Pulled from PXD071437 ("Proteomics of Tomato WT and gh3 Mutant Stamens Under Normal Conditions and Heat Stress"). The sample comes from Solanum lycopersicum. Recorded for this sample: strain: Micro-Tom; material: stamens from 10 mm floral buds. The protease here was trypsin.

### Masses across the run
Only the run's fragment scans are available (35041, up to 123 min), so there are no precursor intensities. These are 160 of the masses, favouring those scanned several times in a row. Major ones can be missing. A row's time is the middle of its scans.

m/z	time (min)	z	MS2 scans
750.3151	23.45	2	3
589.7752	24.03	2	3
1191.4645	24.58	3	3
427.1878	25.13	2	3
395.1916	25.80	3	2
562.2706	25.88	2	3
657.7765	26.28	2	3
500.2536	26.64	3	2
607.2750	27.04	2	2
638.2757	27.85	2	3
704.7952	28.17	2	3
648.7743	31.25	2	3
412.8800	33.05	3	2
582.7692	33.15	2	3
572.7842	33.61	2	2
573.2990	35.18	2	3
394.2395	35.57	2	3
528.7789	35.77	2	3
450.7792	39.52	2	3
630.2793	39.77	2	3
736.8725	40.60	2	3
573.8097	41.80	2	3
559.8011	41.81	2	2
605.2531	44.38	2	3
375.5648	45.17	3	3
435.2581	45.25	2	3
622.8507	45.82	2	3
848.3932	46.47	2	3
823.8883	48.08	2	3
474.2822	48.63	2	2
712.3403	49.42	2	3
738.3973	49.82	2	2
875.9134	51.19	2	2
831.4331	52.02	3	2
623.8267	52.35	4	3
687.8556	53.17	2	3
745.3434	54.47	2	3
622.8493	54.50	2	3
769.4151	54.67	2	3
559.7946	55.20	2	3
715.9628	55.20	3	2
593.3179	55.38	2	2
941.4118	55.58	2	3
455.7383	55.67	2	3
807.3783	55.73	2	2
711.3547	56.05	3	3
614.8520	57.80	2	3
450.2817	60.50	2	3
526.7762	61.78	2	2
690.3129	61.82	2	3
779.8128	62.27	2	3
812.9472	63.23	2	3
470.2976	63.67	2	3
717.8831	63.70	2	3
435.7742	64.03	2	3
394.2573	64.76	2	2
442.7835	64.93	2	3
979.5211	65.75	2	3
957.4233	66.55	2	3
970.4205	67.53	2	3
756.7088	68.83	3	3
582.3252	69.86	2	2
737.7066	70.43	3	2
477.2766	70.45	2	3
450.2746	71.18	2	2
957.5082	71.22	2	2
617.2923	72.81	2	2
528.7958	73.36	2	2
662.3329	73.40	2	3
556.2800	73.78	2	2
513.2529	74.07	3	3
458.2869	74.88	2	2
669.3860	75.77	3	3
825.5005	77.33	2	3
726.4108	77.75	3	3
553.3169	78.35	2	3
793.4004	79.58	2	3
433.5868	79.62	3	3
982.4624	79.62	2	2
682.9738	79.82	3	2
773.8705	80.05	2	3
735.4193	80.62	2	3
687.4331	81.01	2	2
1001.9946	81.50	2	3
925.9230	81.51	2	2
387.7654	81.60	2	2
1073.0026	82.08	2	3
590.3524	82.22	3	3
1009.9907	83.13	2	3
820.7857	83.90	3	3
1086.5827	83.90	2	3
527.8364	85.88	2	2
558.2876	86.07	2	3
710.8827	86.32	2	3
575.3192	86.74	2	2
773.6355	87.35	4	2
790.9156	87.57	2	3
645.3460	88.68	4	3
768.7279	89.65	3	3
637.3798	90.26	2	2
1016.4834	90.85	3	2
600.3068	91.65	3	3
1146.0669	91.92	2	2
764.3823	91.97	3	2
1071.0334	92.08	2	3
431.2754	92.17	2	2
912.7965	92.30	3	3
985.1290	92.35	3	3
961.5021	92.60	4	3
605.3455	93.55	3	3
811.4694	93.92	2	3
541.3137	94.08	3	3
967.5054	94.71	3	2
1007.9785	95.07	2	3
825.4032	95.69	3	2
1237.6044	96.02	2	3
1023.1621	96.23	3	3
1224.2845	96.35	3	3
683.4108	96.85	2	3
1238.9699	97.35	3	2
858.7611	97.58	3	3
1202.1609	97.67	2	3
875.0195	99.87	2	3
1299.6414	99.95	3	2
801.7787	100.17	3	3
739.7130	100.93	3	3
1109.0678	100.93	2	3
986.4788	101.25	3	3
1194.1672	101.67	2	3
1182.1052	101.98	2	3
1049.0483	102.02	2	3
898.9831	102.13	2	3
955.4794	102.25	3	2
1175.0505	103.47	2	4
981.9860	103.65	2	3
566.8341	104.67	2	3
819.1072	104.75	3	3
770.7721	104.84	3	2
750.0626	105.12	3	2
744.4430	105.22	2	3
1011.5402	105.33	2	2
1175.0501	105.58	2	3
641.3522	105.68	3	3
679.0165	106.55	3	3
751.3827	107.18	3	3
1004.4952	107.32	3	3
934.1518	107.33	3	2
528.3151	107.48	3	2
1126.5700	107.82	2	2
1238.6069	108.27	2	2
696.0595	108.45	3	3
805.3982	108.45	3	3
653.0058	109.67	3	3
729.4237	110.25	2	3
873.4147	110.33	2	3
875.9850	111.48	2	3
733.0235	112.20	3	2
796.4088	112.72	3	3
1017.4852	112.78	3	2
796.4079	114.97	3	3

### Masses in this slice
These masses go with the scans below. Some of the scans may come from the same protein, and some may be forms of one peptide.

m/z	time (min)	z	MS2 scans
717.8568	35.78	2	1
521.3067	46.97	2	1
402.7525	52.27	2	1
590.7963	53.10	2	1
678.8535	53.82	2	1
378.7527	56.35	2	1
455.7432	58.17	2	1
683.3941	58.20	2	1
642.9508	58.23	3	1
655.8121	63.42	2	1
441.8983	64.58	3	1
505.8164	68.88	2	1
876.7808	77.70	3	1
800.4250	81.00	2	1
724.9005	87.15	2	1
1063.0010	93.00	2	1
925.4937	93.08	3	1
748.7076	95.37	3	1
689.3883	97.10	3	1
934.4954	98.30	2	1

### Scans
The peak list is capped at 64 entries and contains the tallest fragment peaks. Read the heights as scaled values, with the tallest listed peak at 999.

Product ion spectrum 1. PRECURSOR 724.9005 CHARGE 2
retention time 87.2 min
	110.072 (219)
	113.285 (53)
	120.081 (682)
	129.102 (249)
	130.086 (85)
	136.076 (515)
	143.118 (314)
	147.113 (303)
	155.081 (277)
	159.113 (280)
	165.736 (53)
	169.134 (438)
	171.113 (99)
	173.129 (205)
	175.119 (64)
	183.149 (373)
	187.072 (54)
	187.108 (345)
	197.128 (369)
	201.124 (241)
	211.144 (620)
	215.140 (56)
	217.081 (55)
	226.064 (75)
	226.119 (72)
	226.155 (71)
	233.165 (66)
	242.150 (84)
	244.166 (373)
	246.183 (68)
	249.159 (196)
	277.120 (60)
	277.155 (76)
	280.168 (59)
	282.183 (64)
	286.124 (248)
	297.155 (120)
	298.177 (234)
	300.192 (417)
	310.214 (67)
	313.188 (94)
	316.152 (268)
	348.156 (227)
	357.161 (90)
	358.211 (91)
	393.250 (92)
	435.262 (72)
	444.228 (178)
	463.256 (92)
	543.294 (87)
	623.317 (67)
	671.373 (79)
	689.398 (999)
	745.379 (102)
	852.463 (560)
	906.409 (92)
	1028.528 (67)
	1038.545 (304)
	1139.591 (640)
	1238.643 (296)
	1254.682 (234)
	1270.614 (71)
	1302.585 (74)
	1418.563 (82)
Matched peaks: y6+ at 689.398, F immonium at 120.081, y9+ at 1139.591, b2+ at 211.144, y7+ at 852.463, Y immonium at 136.076, internal-PV-CO at 169.134, a2+ at 183.149, internal-PV at 197.128, y8+ at 1038.545, y1+ at 147.113, y10+ at 1238.643, y1-H2O+ at 129.102, internal-VT at 201.124, internal-PVT at 298.177, internal-VT-CO at 173.129, internal-PQAF at 444.228, internal-PQA at 297.155, y3+ at 393.250, internal-PQAFV at 543.294, y1-NH3+ at 130.086, internal-PQ at 226.119, y2+ at 246.183, b3+ at 310.214, internal-PVT-H2O at 280.168
What it could be: {"LPVTWYPQAFVK": "99%"}
From: Fibronectin type III-like domain-containing protein (A0A3Q7G7Y1)

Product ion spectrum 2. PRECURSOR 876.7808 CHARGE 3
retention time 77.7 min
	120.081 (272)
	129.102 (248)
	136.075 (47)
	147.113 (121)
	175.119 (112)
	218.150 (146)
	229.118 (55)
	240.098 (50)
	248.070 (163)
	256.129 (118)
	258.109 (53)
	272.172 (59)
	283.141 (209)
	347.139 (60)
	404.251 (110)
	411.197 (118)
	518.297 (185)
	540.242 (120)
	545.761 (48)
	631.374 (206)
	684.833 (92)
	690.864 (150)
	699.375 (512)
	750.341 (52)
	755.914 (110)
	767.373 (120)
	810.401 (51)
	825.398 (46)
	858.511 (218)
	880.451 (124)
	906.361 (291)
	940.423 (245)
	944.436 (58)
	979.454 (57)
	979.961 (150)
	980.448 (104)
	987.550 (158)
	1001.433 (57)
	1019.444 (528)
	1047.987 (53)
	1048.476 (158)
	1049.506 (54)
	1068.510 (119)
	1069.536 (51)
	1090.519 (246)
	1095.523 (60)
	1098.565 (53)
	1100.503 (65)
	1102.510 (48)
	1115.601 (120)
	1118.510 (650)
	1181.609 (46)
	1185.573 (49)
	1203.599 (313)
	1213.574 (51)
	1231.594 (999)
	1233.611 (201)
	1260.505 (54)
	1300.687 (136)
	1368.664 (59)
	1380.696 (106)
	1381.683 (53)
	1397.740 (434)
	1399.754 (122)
Matched peaks: b10+ at 1231.594, b9+ at 1118.510, b8+ at 1019.444, y13++ at 699.375, y13+ at 1397.740, a10+ at 1203.599, b7+ at 906.361, F immonium at 120.081, y1-H2O+ at 129.102, a9+ at 1090.519, y8+ at 858.511, internal-PGQ at 283.141, y6+ at 631.374, y5+ at 518.297, y9+ at 987.550, y13-NH3++ at 690.864, y2+ at 218.150, y12+ at 1300.687, y1+ at 147.113, y10+ at 1115.601, internal-PGQQE at 540.242, internal-PGQQ at 411.197, y14++ at 755.914, y4+ at 404.251, b12-NH3++ at 684.833, b9-H2O+ at 1100.503, b8-H2O+ at 1001.433, internal-DL at 229.118, b2+ at 258.109, b10-H2O+ at 1213.574, b2-H2O+ at 240.098
What it could be: {"EQFDRDDLVLPGQQENLINSVAK": "99%"}
From: Fibronectin type III-like domain-containing protein (A0A3Q7G7Y1)
Probable co-eluting peptide: SC(cam)VWHAADFADGELKDETFC(cam)IR, charge 3, m/z 876.39; its peaks: y1+ at 175.119, b2+ at 248.070, b3+ at 347.139, y6+ at 825.398, y7+ at 940.423, y8+ at 1068.510, b11+ at 1260.505

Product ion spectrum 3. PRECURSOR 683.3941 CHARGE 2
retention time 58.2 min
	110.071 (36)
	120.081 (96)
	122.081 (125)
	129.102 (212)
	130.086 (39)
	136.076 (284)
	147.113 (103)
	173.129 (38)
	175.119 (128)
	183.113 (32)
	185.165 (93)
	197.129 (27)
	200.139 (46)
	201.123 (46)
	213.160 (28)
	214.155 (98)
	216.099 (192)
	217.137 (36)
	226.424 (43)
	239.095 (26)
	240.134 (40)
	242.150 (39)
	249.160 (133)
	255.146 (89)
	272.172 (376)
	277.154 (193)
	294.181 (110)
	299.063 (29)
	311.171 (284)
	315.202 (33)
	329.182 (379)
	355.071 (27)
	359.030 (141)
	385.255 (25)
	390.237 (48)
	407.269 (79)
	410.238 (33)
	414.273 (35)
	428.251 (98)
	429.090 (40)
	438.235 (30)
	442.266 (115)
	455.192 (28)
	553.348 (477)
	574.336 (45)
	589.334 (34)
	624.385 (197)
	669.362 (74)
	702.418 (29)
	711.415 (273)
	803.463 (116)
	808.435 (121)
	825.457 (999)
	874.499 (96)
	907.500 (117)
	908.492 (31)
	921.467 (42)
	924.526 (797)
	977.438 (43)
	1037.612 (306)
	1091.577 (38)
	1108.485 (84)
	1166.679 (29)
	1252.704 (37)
Matched peaks: y8+ at 825.457, y9+ at 924.526, y5+ at 553.348, b3+ at 329.182, y2+ at 272.172, y10+ at 1037.612, b3-H2O+ at 311.171, y7+ at 711.415, y6+ at 624.385, internal-SQ at 216.099, y1+ at 175.119, y8-NH3+ at 808.435, y9-NH3+ at 907.500, b4+ at 442.266, internal-SQLV at 428.251, internal-QL-CO at 214.155, internal-LV-CO at 185.165, y2-NH3+ at 255.146, b2+ at 201.123, y11-H2O++ at 574.336, internal-APA at 240.134, internal-QL at 242.150, a2+ at 173.129, y12+ at 1252.704, a4+ at 414.273, b2-H2O+ at 183.113, internal-LV at 213.160, y3+ at 385.255
What it could be: {"ISQLVNSAPAIPR": "99%"}
From: Fibronectin type III-like domain-containing protein (A0A3Q7G7Y1)

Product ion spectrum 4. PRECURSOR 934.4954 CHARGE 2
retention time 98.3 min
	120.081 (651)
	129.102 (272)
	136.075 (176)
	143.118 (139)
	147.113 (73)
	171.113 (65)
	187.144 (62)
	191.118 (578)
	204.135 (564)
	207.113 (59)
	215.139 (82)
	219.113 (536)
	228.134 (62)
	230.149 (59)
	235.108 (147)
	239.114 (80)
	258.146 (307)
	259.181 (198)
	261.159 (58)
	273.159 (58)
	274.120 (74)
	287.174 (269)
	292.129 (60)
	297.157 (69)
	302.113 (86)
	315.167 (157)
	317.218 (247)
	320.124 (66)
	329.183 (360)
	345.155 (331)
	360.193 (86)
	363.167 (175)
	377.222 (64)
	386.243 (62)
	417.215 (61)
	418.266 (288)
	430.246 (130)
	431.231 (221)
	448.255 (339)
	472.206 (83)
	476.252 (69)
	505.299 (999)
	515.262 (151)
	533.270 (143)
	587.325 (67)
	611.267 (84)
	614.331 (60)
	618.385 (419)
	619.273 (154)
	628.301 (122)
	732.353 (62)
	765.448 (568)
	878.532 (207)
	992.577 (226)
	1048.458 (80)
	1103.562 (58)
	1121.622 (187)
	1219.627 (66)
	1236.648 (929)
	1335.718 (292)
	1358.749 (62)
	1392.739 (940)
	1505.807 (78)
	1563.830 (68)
Matched peaks: y5+ at 505.299, y13+ at 1392.739, y11+ at 1236.648, F immonium at 120.081, a2+ at 191.118, y7+ at 765.448, y2+ at 204.135, b2+ at 219.113, y6+ at 618.385, a5+ at 448.255, b4-H2O+ at 345.155, internal-SGL at 258.146, y12+ at 1335.718, y4+ at 418.266, y1-H2O+ at 129.102, y3+ at 317.218, y9+ at 992.577, y8+ at 878.532, y10+ at 1121.622, b4+ at 363.167, internal-SGLG at 315.167, b6-H2O+ at 515.262, internal-FS at 235.108, b6+ at 533.270, internal-GL-CO at 143.118, internal-DENL at 472.206, internal-TL at 215.139, internal-FSG-H2O at 274.120, y1+ at 147.113, b5+ at 476.252, y11-NH3+ at 1219.627, internal-GL at 171.113, internal-TL-CO at 187.144, internal-NL at 228.134, b7-H2O+ at 614.331, internal-FSG at 292.129, internal-FS-CO at 207.113, internal-LF at 261.159
What it could be: {"AFSGLGVDENLFISTLGK": "99%"}
From: Annexin D4-like (LOC101264862, A0A3Q7EM80)

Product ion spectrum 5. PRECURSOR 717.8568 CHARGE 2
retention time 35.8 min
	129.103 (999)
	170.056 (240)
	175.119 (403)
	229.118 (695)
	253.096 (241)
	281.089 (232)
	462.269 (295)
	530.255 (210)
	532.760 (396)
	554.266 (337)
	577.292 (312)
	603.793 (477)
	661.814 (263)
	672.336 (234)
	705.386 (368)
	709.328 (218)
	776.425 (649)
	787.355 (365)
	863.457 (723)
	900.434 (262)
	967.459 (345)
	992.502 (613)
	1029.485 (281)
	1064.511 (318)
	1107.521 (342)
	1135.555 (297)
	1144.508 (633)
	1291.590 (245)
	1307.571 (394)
Matched peaks: y8+ at 863.457, b2+ at 229.118, y7+ at 776.425, y9+ at 992.502, y1+ at 175.119, y6+ at 705.386, y10+ at 1107.521, y10++ at 554.266, y5+ at 577.292, y4+ at 462.269
What it could be: {"LDVDESAKDSVTR": "99%"}
From: Annexin D4-like (LOC101264862, A0A3Q7EM80)
Probable co-eluting peptide: KYDEIDAAPEER, charge 2, m/z 718.34; its peaks: y4+ at 530.255, y7+ at 787.355, y9+ at 1029.485, y10+ at 1144.508, y11+ at 1307.571

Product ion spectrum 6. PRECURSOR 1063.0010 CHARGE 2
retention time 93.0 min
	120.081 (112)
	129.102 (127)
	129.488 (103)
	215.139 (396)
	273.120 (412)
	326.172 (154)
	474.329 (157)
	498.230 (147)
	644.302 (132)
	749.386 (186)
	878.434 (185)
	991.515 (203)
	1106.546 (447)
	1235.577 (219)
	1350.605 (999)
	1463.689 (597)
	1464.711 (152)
Matched peaks: y11+ at 1350.605, y12+ at 1463.689, y9+ at 1106.546, internal-TGN at 273.120, a2+ at 215.139, y10+ at 1235.577, y8+ at 991.515, y6+ at 749.386, y7+ at 878.434, y4+ at 474.329, b3-H2O+ at 326.172, b6-H2O+ at 644.302, y1-H2O+ at 129.102, F immonium at 120.081
What it could be: {"EITGNFLDEDLEC(cam)DLTLK": "90%"}
From: Annexin D4-like (LOC101264862, A0A3Q7EM80)

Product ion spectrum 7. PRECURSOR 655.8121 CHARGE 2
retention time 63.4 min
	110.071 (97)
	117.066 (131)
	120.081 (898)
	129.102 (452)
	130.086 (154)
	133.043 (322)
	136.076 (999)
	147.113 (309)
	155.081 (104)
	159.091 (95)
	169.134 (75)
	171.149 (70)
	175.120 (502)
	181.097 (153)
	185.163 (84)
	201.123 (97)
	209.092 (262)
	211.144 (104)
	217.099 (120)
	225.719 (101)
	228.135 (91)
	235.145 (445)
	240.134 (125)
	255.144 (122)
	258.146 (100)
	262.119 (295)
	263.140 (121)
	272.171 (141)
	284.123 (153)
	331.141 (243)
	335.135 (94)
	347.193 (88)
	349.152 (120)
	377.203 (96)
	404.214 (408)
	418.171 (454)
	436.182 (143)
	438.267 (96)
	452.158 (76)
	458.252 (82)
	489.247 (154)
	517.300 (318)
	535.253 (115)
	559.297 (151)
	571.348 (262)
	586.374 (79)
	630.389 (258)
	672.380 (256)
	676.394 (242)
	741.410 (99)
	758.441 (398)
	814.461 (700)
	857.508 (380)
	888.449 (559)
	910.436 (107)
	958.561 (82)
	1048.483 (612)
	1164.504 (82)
Matched peaks: Y immonium at 136.076, y8+ at 1048.483, y7+ at 888.449, y1+ at 175.120, a2+ at 235.145, C(cam) immonium at 133.043, y5+ at 672.380, y4+ at 559.297, y2+ at 272.171, y2-NH3+ at 255.144, b2+ at 263.140, W immonium at 159.091, y3+ at 458.252
What it could be: {"VYC(cam)SEITWPR": "99%"}
From: 1-deoxy-D-xylulose-5-phosphate reductoisomerase (DXR, A0A3Q7FSH7)

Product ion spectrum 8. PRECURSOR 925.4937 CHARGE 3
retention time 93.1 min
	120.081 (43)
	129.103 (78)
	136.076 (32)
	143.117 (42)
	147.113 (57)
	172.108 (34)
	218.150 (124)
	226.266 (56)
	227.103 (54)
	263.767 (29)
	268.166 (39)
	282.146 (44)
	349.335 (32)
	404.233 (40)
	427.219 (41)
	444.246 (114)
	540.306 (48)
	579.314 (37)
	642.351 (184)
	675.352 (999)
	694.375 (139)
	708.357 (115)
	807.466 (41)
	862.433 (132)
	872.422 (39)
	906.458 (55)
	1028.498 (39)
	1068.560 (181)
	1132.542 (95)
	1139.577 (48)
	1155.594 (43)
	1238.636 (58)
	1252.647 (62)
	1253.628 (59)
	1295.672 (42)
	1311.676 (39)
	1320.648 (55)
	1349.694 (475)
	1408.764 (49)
Matched peaks: no ion series assigned
What it could be: no confident match

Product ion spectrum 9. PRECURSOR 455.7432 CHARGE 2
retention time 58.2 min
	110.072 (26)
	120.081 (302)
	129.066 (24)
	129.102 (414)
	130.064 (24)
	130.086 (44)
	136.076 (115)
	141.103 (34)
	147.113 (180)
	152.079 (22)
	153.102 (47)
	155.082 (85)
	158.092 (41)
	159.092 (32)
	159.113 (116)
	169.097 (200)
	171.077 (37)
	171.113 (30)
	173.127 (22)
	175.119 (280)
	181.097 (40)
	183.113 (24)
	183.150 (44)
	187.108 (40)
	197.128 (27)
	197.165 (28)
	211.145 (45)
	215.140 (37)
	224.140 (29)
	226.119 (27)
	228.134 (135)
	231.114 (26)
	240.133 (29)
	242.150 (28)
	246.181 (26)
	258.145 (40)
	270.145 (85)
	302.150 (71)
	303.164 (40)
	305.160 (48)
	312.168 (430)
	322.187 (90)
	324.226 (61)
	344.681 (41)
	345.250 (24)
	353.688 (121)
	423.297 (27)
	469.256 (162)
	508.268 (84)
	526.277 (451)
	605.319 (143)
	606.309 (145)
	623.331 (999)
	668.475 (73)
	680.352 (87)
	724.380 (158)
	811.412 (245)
Matched peaks: y5+ at 623.331, y4+ at 526.277, y5++ at 312.168, F immonium at 120.081, y1+ at 175.119, y7+ at 811.412, b2-H2O+ at 169.097, y3+ at 469.256, y6+ at 724.380, y5-NH3+ at 606.309, y6-H2O++ at 353.688, a2+ at 159.113, y2+ at 322.187, b3-H2O+ at 270.145, internal-PG at 155.082, y4-H2O+ at 508.268, internal-PGF at 302.150, y2-NH3+ at 305.160, y1-NH3+ at 158.092, b2+ at 187.108
What it could be: {"VSTPGFFR": "99%"}
From: Annexin D4-like (LOC101264862, A0A3Q7EM80)

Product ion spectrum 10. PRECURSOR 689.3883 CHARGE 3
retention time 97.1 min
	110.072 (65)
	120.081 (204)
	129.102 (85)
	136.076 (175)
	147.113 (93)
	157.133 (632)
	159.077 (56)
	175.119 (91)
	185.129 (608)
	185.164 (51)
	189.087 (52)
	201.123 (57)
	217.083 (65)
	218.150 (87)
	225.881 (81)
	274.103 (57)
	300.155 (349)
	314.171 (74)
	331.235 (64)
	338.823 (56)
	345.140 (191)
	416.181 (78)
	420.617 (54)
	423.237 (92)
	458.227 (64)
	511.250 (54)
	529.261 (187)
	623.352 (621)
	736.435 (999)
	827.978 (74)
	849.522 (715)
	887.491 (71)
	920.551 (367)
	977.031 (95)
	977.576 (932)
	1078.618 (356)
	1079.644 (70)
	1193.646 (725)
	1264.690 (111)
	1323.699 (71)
Matched peaks: a2+ at 157.133, b2+ at 185.129, internal-AEV at 300.155, F immonium at 120.081, Y immonium at 136.076, y18++ at 977.031, y1+ at 147.113, y2+ at 218.150, y1-H2O+ at 129.102, b3+ at 314.171, y3+ at 331.235, y2-NH3+ at 201.123
What it could be: {"IAEVANGSYKDFLLTIIAK": "60%"}
From: Annexin D4-like (LOC101264862, A0A3Q7EM80), if the peptide is right

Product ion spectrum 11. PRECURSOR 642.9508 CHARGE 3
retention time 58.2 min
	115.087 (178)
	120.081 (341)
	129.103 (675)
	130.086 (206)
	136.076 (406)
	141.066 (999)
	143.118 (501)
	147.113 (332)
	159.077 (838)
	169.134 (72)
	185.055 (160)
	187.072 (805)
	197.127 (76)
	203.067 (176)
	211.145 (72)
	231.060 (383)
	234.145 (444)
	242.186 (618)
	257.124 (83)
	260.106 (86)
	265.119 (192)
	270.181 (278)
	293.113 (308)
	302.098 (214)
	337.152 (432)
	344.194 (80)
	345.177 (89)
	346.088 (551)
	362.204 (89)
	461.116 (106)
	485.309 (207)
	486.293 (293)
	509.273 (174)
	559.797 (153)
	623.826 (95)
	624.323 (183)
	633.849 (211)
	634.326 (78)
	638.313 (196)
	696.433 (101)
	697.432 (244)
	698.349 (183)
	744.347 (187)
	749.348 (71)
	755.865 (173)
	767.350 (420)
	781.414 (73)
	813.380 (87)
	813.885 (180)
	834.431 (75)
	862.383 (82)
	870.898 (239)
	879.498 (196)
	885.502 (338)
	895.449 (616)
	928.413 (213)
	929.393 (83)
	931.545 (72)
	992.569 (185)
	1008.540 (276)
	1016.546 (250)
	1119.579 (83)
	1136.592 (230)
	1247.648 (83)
Matched peaks: a2+ at 159.077, b2+ at 187.072, y1-H2O+ at 129.103, internal-IK at 242.186, y7+ at 895.449, internal-DDD at 346.088, y2+ at 234.145, y6+ at 767.350, internal-DD at 231.060, F immonium at 120.081, y1+ at 147.113, y8+ at 1008.540, y14++ at 870.898, y9+ at 1136.592, b3+ at 302.098, y15++ at 928.413, y1-NH3+ at 130.086, y5+ at 638.313, y10-NH3++ at 624.323, y11++ at 698.349, internal-DD-CO at 203.067, y4+ at 509.273, y12++ at 755.865, y9-H2O++ at 559.797, internal-DDDD at 461.116, y10-H2O++ at 623.826, y3-NH3+ at 345.177, y3+ at 362.204, y13++ at 813.380, internal-MQ at 260.106, y9-NH3+ at 1119.579, internal-QQ at 257.124, y10-NH3+ at 1247.648, y14-NH3++ at 862.383, y3-H2O+ at 344.194, y6-H2O+ at 749.348
What it could be: {"ADDDDMQQIKEEFQSK": "99%"}
From: Annexin D4-like (LOC101264862, A0A3Q7EM80)

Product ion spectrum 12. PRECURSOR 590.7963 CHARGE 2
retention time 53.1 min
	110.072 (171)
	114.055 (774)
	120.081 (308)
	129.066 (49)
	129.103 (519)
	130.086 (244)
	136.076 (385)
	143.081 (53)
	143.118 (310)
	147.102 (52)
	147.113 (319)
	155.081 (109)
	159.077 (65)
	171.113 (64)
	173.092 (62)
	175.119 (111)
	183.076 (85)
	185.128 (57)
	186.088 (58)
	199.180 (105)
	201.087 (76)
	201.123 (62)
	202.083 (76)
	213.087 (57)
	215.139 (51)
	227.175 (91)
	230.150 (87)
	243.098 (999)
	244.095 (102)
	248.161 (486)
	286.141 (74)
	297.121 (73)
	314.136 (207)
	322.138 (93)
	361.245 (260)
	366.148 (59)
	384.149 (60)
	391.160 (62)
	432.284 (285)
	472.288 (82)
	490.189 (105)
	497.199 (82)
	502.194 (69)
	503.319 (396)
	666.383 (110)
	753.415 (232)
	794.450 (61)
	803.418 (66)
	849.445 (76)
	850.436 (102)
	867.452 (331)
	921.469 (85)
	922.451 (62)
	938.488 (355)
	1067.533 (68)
Matched peaks: b2+ at 243.098, b1+ at 114.055, y1-H2O+ at 129.103, y2+ at 248.161, y5+ at 503.319, Y immonium at 136.076, y9+ at 938.488, y8+ at 867.452, y1+ at 147.113, y4+ at 432.284, y3+ at 361.245, y1-NH3+ at 130.086, y7+ at 753.415, b3+ at 314.136, y6+ at 666.383, y8-NH3+ at 850.436, internal-SYA at 322.138, y2-H2O+ at 230.150, y9-NH3+ at 921.469, internal-EA-H2O at 183.076, b5-H2O+ at 497.199, y8-H2O+ at 849.445, internal-EA at 201.087, internal-NS at 202.083, a3+ at 286.141, y10+ at 1067.533, internal-EA-CO at 173.092, internal-AN at 186.088, internal-AL at 185.128, internal-AA at 143.081, internal-LT at 215.139
What it could be: {"(ac)-AEANSYAALTK": "99%"}
From: Annexin D4-like (LOC101264862, A0A3Q7EM80)

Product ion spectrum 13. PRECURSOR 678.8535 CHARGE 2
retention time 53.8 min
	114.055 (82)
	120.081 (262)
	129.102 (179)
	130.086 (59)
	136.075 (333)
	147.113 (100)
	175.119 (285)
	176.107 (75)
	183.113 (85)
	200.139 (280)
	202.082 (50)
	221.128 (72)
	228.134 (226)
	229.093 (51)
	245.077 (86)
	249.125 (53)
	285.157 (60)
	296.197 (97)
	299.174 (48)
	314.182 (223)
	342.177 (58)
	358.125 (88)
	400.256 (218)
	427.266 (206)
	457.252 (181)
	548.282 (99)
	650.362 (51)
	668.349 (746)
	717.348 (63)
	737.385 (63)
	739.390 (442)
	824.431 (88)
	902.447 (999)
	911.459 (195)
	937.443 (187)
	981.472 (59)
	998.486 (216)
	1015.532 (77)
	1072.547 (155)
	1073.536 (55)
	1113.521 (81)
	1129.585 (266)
Matched peaks: y8+ at 902.447, y6+ at 668.349, y7+ at 739.390, Y immonium at 136.075, y1+ at 175.119, a3+ at 200.139, y11+ at 1129.585, b3+ at 228.134, a5+ at 314.182, y4+ at 457.252, y10+ at 1072.547, y9+ at 1015.532, b4+ at 285.157, b5+ at 342.177
What it could be: {"GGIGGIYAPNPANR": "99%"}
From: Rieske domain-containing protein (LOC101252762, A0A3Q7JDW3)

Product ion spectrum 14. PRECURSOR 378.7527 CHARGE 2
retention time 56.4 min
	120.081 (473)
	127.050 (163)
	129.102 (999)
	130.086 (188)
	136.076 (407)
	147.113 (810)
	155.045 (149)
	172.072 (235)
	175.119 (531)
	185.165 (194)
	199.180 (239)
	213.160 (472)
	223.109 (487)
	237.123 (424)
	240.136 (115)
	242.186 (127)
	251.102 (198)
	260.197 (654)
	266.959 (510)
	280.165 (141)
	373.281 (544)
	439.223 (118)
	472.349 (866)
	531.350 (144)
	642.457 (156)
Matched peaks: y1-H2O+ at 129.102, y4+ at 472.349, y1+ at 147.113, y2+ at 260.197, y3+ at 373.281, b2+ at 172.072, y1-NH3+ at 130.086, y6+ at 642.457, b2-NH3+ at 155.045, y2-H2O+ at 242.186
What it could be: {"NGIVLLK": "98%"}
From: Fibronectin type III-like domain-containing protein (A0A3Q7G7Y1)

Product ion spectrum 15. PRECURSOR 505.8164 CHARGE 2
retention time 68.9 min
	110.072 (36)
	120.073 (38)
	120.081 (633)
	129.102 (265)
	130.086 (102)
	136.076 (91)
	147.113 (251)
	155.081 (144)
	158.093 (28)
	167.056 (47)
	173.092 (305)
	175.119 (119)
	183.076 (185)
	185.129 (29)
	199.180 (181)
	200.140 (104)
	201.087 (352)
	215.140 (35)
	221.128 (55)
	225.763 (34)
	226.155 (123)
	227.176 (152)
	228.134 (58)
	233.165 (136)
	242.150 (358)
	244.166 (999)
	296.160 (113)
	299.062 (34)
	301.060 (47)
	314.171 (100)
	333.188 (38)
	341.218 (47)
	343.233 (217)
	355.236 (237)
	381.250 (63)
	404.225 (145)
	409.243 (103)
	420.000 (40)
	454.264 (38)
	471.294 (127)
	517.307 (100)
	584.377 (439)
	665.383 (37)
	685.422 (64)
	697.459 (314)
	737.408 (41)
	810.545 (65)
Matched peaks: y2+ at 244.166, y5+ at 584.377, internal-LQ at 242.150, b2+ at 201.087, y6+ at 697.459, a2+ at 173.092, y1-H2O+ at 129.102, y1+ at 147.113, internal-LLQ at 355.236, y3+ at 343.233, b2-H2O+ at 183.076, internal-LL-CO at 199.180, internal-LL at 227.176, y4+ at 471.294, y2-H2O+ at 226.155, b3-H2O+ at 296.160, internal-QV-CO at 200.140, b4-H2O+ at 409.243, y1-NH3+ at 130.086, b3+ at 314.171, y7+ at 810.545, internal-QV at 228.134, internal-LQV at 341.218, y4-NH3+ at 454.264, internal-AL at 185.129
What it could be: {"EALLLQVPK": "99%"}
From: Annexin D4-like (LOC101264862, A0A3Q7EM80)

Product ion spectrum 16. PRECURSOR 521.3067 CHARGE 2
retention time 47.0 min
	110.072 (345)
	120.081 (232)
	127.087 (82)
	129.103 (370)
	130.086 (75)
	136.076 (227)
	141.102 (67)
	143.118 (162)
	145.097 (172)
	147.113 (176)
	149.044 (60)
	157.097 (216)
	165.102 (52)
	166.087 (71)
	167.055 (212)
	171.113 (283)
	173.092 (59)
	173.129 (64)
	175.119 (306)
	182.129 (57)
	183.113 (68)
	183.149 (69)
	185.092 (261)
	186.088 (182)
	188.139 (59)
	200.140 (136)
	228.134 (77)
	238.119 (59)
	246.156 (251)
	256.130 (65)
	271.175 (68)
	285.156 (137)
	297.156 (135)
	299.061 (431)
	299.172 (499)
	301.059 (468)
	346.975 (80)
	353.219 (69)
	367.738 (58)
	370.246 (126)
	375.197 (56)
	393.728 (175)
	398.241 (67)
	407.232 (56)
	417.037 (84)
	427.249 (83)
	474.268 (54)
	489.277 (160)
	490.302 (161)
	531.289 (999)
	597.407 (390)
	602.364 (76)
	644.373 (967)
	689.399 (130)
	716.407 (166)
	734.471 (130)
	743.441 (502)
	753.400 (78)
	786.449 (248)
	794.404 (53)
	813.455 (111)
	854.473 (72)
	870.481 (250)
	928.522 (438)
Matched peaks: y5+ at 531.289, y6+ at 644.373, y7+ at 743.441, b3+ at 299.172, y9+ at 928.522, y1+ at 175.119, b2+ at 171.113, y2+ at 246.156, a2+ at 143.118, internal-GQV at 285.156, a4+ at 370.246, y8-H2O++ at 427.249, y8-NH3+ at 854.473, a3+ at 271.175, b4+ at 398.241, y3+ at 375.197, y4+ at 474.268
What it could be: {"IGQVIGVEAR": "99%"}
From: Fibronectin type III-like domain-containing protein (A0A3Q7G7Y1)
Probable co-eluting peptide: SPAPGAAPFVK, charge 2, m/z 521.29; its peaks: y1+ at 147.113, b2+ at 185.092, b3+ at 256.130, y4+ at 490.302, y7+ at 689.399, y8+ at 786.449

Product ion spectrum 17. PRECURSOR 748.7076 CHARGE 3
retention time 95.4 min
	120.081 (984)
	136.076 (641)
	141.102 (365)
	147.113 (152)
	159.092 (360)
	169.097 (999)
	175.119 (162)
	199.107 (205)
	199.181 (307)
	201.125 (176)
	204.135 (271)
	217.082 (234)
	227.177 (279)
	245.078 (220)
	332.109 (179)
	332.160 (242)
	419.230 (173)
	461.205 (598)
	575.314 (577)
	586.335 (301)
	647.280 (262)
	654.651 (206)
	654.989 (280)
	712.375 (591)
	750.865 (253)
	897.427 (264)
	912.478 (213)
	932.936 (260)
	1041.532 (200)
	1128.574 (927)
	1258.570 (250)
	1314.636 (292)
Matched peaks: internal-PA at 169.097, y12+ at 1128.574, Y immonium at 136.076, internal-PAYE at 461.205, y8+ at 712.375, y7+ at 575.314, internal-PA-CO at 141.102, W immonium at 159.092, y13+ at 1314.636, y2+ at 204.135, internal-PAYEW at 647.280, y14++ at 750.865, internal-PAY at 332.160, internal-SE at 217.082, y10+ at 912.478, y11+ at 1041.532, internal-SL at 201.125, y5+ at 419.230, y1+ at 147.113
What it could be: {"LGIPAYEWWSESLHGVGSAGK": "99%"}
From: Fibronectin type III-like domain-containing protein (A0A3Q7G7Y1)

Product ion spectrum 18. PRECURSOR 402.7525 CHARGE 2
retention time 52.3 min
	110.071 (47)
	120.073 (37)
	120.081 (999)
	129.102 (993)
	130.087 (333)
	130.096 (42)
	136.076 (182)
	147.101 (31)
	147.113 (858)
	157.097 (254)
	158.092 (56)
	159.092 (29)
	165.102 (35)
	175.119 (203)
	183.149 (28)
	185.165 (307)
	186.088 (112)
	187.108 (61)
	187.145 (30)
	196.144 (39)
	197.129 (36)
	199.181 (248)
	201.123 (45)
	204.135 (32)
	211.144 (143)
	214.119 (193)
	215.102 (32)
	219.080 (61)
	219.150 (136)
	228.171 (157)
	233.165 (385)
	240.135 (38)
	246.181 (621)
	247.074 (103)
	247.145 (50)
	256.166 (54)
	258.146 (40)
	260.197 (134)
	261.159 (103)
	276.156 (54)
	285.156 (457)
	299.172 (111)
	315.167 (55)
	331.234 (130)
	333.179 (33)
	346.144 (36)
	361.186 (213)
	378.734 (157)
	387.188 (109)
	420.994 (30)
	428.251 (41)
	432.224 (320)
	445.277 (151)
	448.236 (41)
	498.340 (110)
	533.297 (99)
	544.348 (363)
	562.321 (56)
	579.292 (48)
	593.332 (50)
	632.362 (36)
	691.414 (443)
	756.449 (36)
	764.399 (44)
Matched peaks: F immonium at 120.081, y1-H2O+ at 129.102, y1+ at 147.113, internal-VNA at 285.156, y6+ at 691.414, a2+ at 233.165, y5+ at 544.348, y1-NH3+ at 130.087, internal-FVNA at 432.224, internal-FVN at 361.186, y4+ at 445.277, y2+ at 260.197, y3+ at 331.234, internal-NAI at 299.172, b2+ at 261.159, y4-NH3+ at 428.251
What it could be: {"IFVNAIK": "99%"}
From: Annexin D4-like (LOC101264862, A0A3Q7EM80)

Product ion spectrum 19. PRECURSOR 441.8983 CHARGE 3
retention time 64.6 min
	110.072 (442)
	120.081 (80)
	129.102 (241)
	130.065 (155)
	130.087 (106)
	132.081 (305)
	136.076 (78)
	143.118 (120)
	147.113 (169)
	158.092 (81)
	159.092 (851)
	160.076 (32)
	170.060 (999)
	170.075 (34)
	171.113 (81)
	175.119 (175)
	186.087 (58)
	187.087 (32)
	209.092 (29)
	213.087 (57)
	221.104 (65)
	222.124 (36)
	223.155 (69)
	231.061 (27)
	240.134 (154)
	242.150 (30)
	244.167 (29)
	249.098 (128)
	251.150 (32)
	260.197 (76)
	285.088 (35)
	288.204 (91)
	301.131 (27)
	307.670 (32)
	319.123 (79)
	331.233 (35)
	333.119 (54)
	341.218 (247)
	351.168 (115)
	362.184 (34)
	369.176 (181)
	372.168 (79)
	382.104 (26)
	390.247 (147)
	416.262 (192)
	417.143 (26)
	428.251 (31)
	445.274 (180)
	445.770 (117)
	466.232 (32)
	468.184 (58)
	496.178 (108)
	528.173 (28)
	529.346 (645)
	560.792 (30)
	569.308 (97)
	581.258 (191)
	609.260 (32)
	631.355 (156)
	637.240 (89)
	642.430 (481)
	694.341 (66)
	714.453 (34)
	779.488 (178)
Matched peaks: W immonium at 159.092, y4+ at 529.346, y5+ at 642.430, H immonium at 110.072, y3+ at 416.262, y6+ at 779.488, y1+ at 175.119, y6++ at 390.247, internal-DDQH at 496.178, y9++ at 569.308, y2+ at 288.204, y1-NH3+ at 158.092, internal-HI-CO at 223.155, b5-NH3++ at 333.119, internal-HI at 251.150, internal-LQ at 242.150, y9-NH3++ at 560.792, b4-NH3+ at 528.173, internal-DD at 231.061, b3+ at 417.143
What it could be: {"WDDQHILQLR": "99%"}
From: Annexin D4-like (LOC101264862, A0A3Q7EM80)

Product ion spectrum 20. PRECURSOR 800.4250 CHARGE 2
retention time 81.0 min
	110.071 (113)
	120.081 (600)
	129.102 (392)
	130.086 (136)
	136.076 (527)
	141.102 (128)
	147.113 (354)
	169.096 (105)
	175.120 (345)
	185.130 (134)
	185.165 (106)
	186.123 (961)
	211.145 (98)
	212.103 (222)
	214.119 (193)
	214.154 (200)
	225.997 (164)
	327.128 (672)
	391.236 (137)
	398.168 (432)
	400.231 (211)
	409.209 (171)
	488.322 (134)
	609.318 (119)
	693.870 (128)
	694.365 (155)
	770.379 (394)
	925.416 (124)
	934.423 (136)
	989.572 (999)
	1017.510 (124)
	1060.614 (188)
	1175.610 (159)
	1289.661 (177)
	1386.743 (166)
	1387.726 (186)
Matched peaks: y9+ at 989.572, a2+ at 186.123, internal-PND at 327.128, F immonium at 120.081, internal-PNDA at 398.168, y1-H2O+ at 129.102, y1+ at 147.113, internal-PN at 212.103, b2+ at 214.119, y10+ at 1060.614, y12+ at 1289.661, y3+ at 409.209, y13+ at 1386.743, y11+ at 1175.610, y13++ M+1 at 694.365, y1-NH3+ at 130.086, internal-AP-CO at 141.102, y13++ at 693.870, y5+ at 609.318, internal-AP at 169.096, internal-PL at 211.145
What it could be: {"NVPNDAPLGLTVFDK": "99%"}
From: Rieske domain-containing protein (LOC101252762, A0A3Q7JDW3)

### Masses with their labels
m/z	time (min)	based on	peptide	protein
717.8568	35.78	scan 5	LDVDESAKDSVTR	Annexin D4-like (A0A3Q7EM80)
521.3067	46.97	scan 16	IGQVIGVEAR	Fibronectin type III-like domain-containing protein (A0A3Q7G7Y1)
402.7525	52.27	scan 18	IFVNAIK	Annexin D4-like (A0A3Q7EM80)
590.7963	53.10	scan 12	(ac)-AEANSYAALTK	Annexin D4-like (A0A3Q7EM80)
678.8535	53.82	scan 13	GGIGGIYAPNPANR	Rieske domain-containing protein (A0A3Q7JDW3)
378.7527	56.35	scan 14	NGIVLLK	Fibronectin type III-like domain-containing protein (A0A3Q7G7Y1)
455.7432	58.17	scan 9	VSTPGFFR	Annexin D4-like (A0A3Q7EM80)
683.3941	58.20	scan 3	ISQLVNSAPAIPR	Fibronectin type III-like domain-containing protein (A0A3Q7G7Y1)
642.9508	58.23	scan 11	ADDDDMQQIKEEFQSK	Annexin D4-like (A0A3Q7EM80)
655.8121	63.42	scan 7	VYC(cam)SEITWPR	DXR
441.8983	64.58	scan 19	WDDQHILQLR	Annexin D4-like (A0A3Q7EM80)
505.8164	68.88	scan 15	EALLLQVPK	Annexin D4-like (A0A3Q7EM80)
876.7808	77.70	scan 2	EQFDRDDLVLPGQQENLINSVAK	Fibronectin type III-like domain-containing protein (A0A3Q7G7Y1)
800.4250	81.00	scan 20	NVPNDAPLGLTVFDK	Rieske domain-containing protein (A0A3Q7JDW3)
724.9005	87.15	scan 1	LPVTWYPQAFVK	Fibronectin type III-like domain-containing protein (A0A3Q7G7Y1)
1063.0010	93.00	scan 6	EITGNFLDEDLEC(cam)DLTLK	Annexin D4-like (A0A3Q7EM80)
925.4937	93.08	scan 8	no label	-
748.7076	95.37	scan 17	LGIPAYEWWSESLHGVGSAGK	Fibronectin type III-like domain-containing protein (A0A3Q7G7Y1)
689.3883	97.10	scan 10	IAEVANGSYKDFLLTIIAK (uncertain)	Annexin D4-like (A0A3Q7EM80), if the peptide is right
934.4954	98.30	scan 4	AFSGLGVDENLFISTLGK	Annexin D4-like (A0A3Q7EM80)

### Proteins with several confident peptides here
- Scans 1, 2, 3, 14, 16 and 17: 6 peptides of Fibronectin type III-like domain-containing protein (A0A3Q7G7Y1). These scans cover residues 248-254, 1433-1466, 1498-1507, 1869-1891 and 1949-1960 of its 2141 residues.
- Scans 4, 5, 6, 9, 11, 12, 15, 18 and 19: 9 peptides of Annexin D4-like (LOC101264862, A0A3Q7EM80). These scans cover residues 2-30, 41-48, 57-66, 93-101, 173-179, 214-231, 254-266 and 272-287 of its 316 residues. Scan 10 may belong here too.
- Scans 13 and 20: 2 peptides of Rieske domain-containing protein (LOC101252762, A0A3Q7JDW3). These scans cover residues 113-127 and 467-480 of its 560 residues.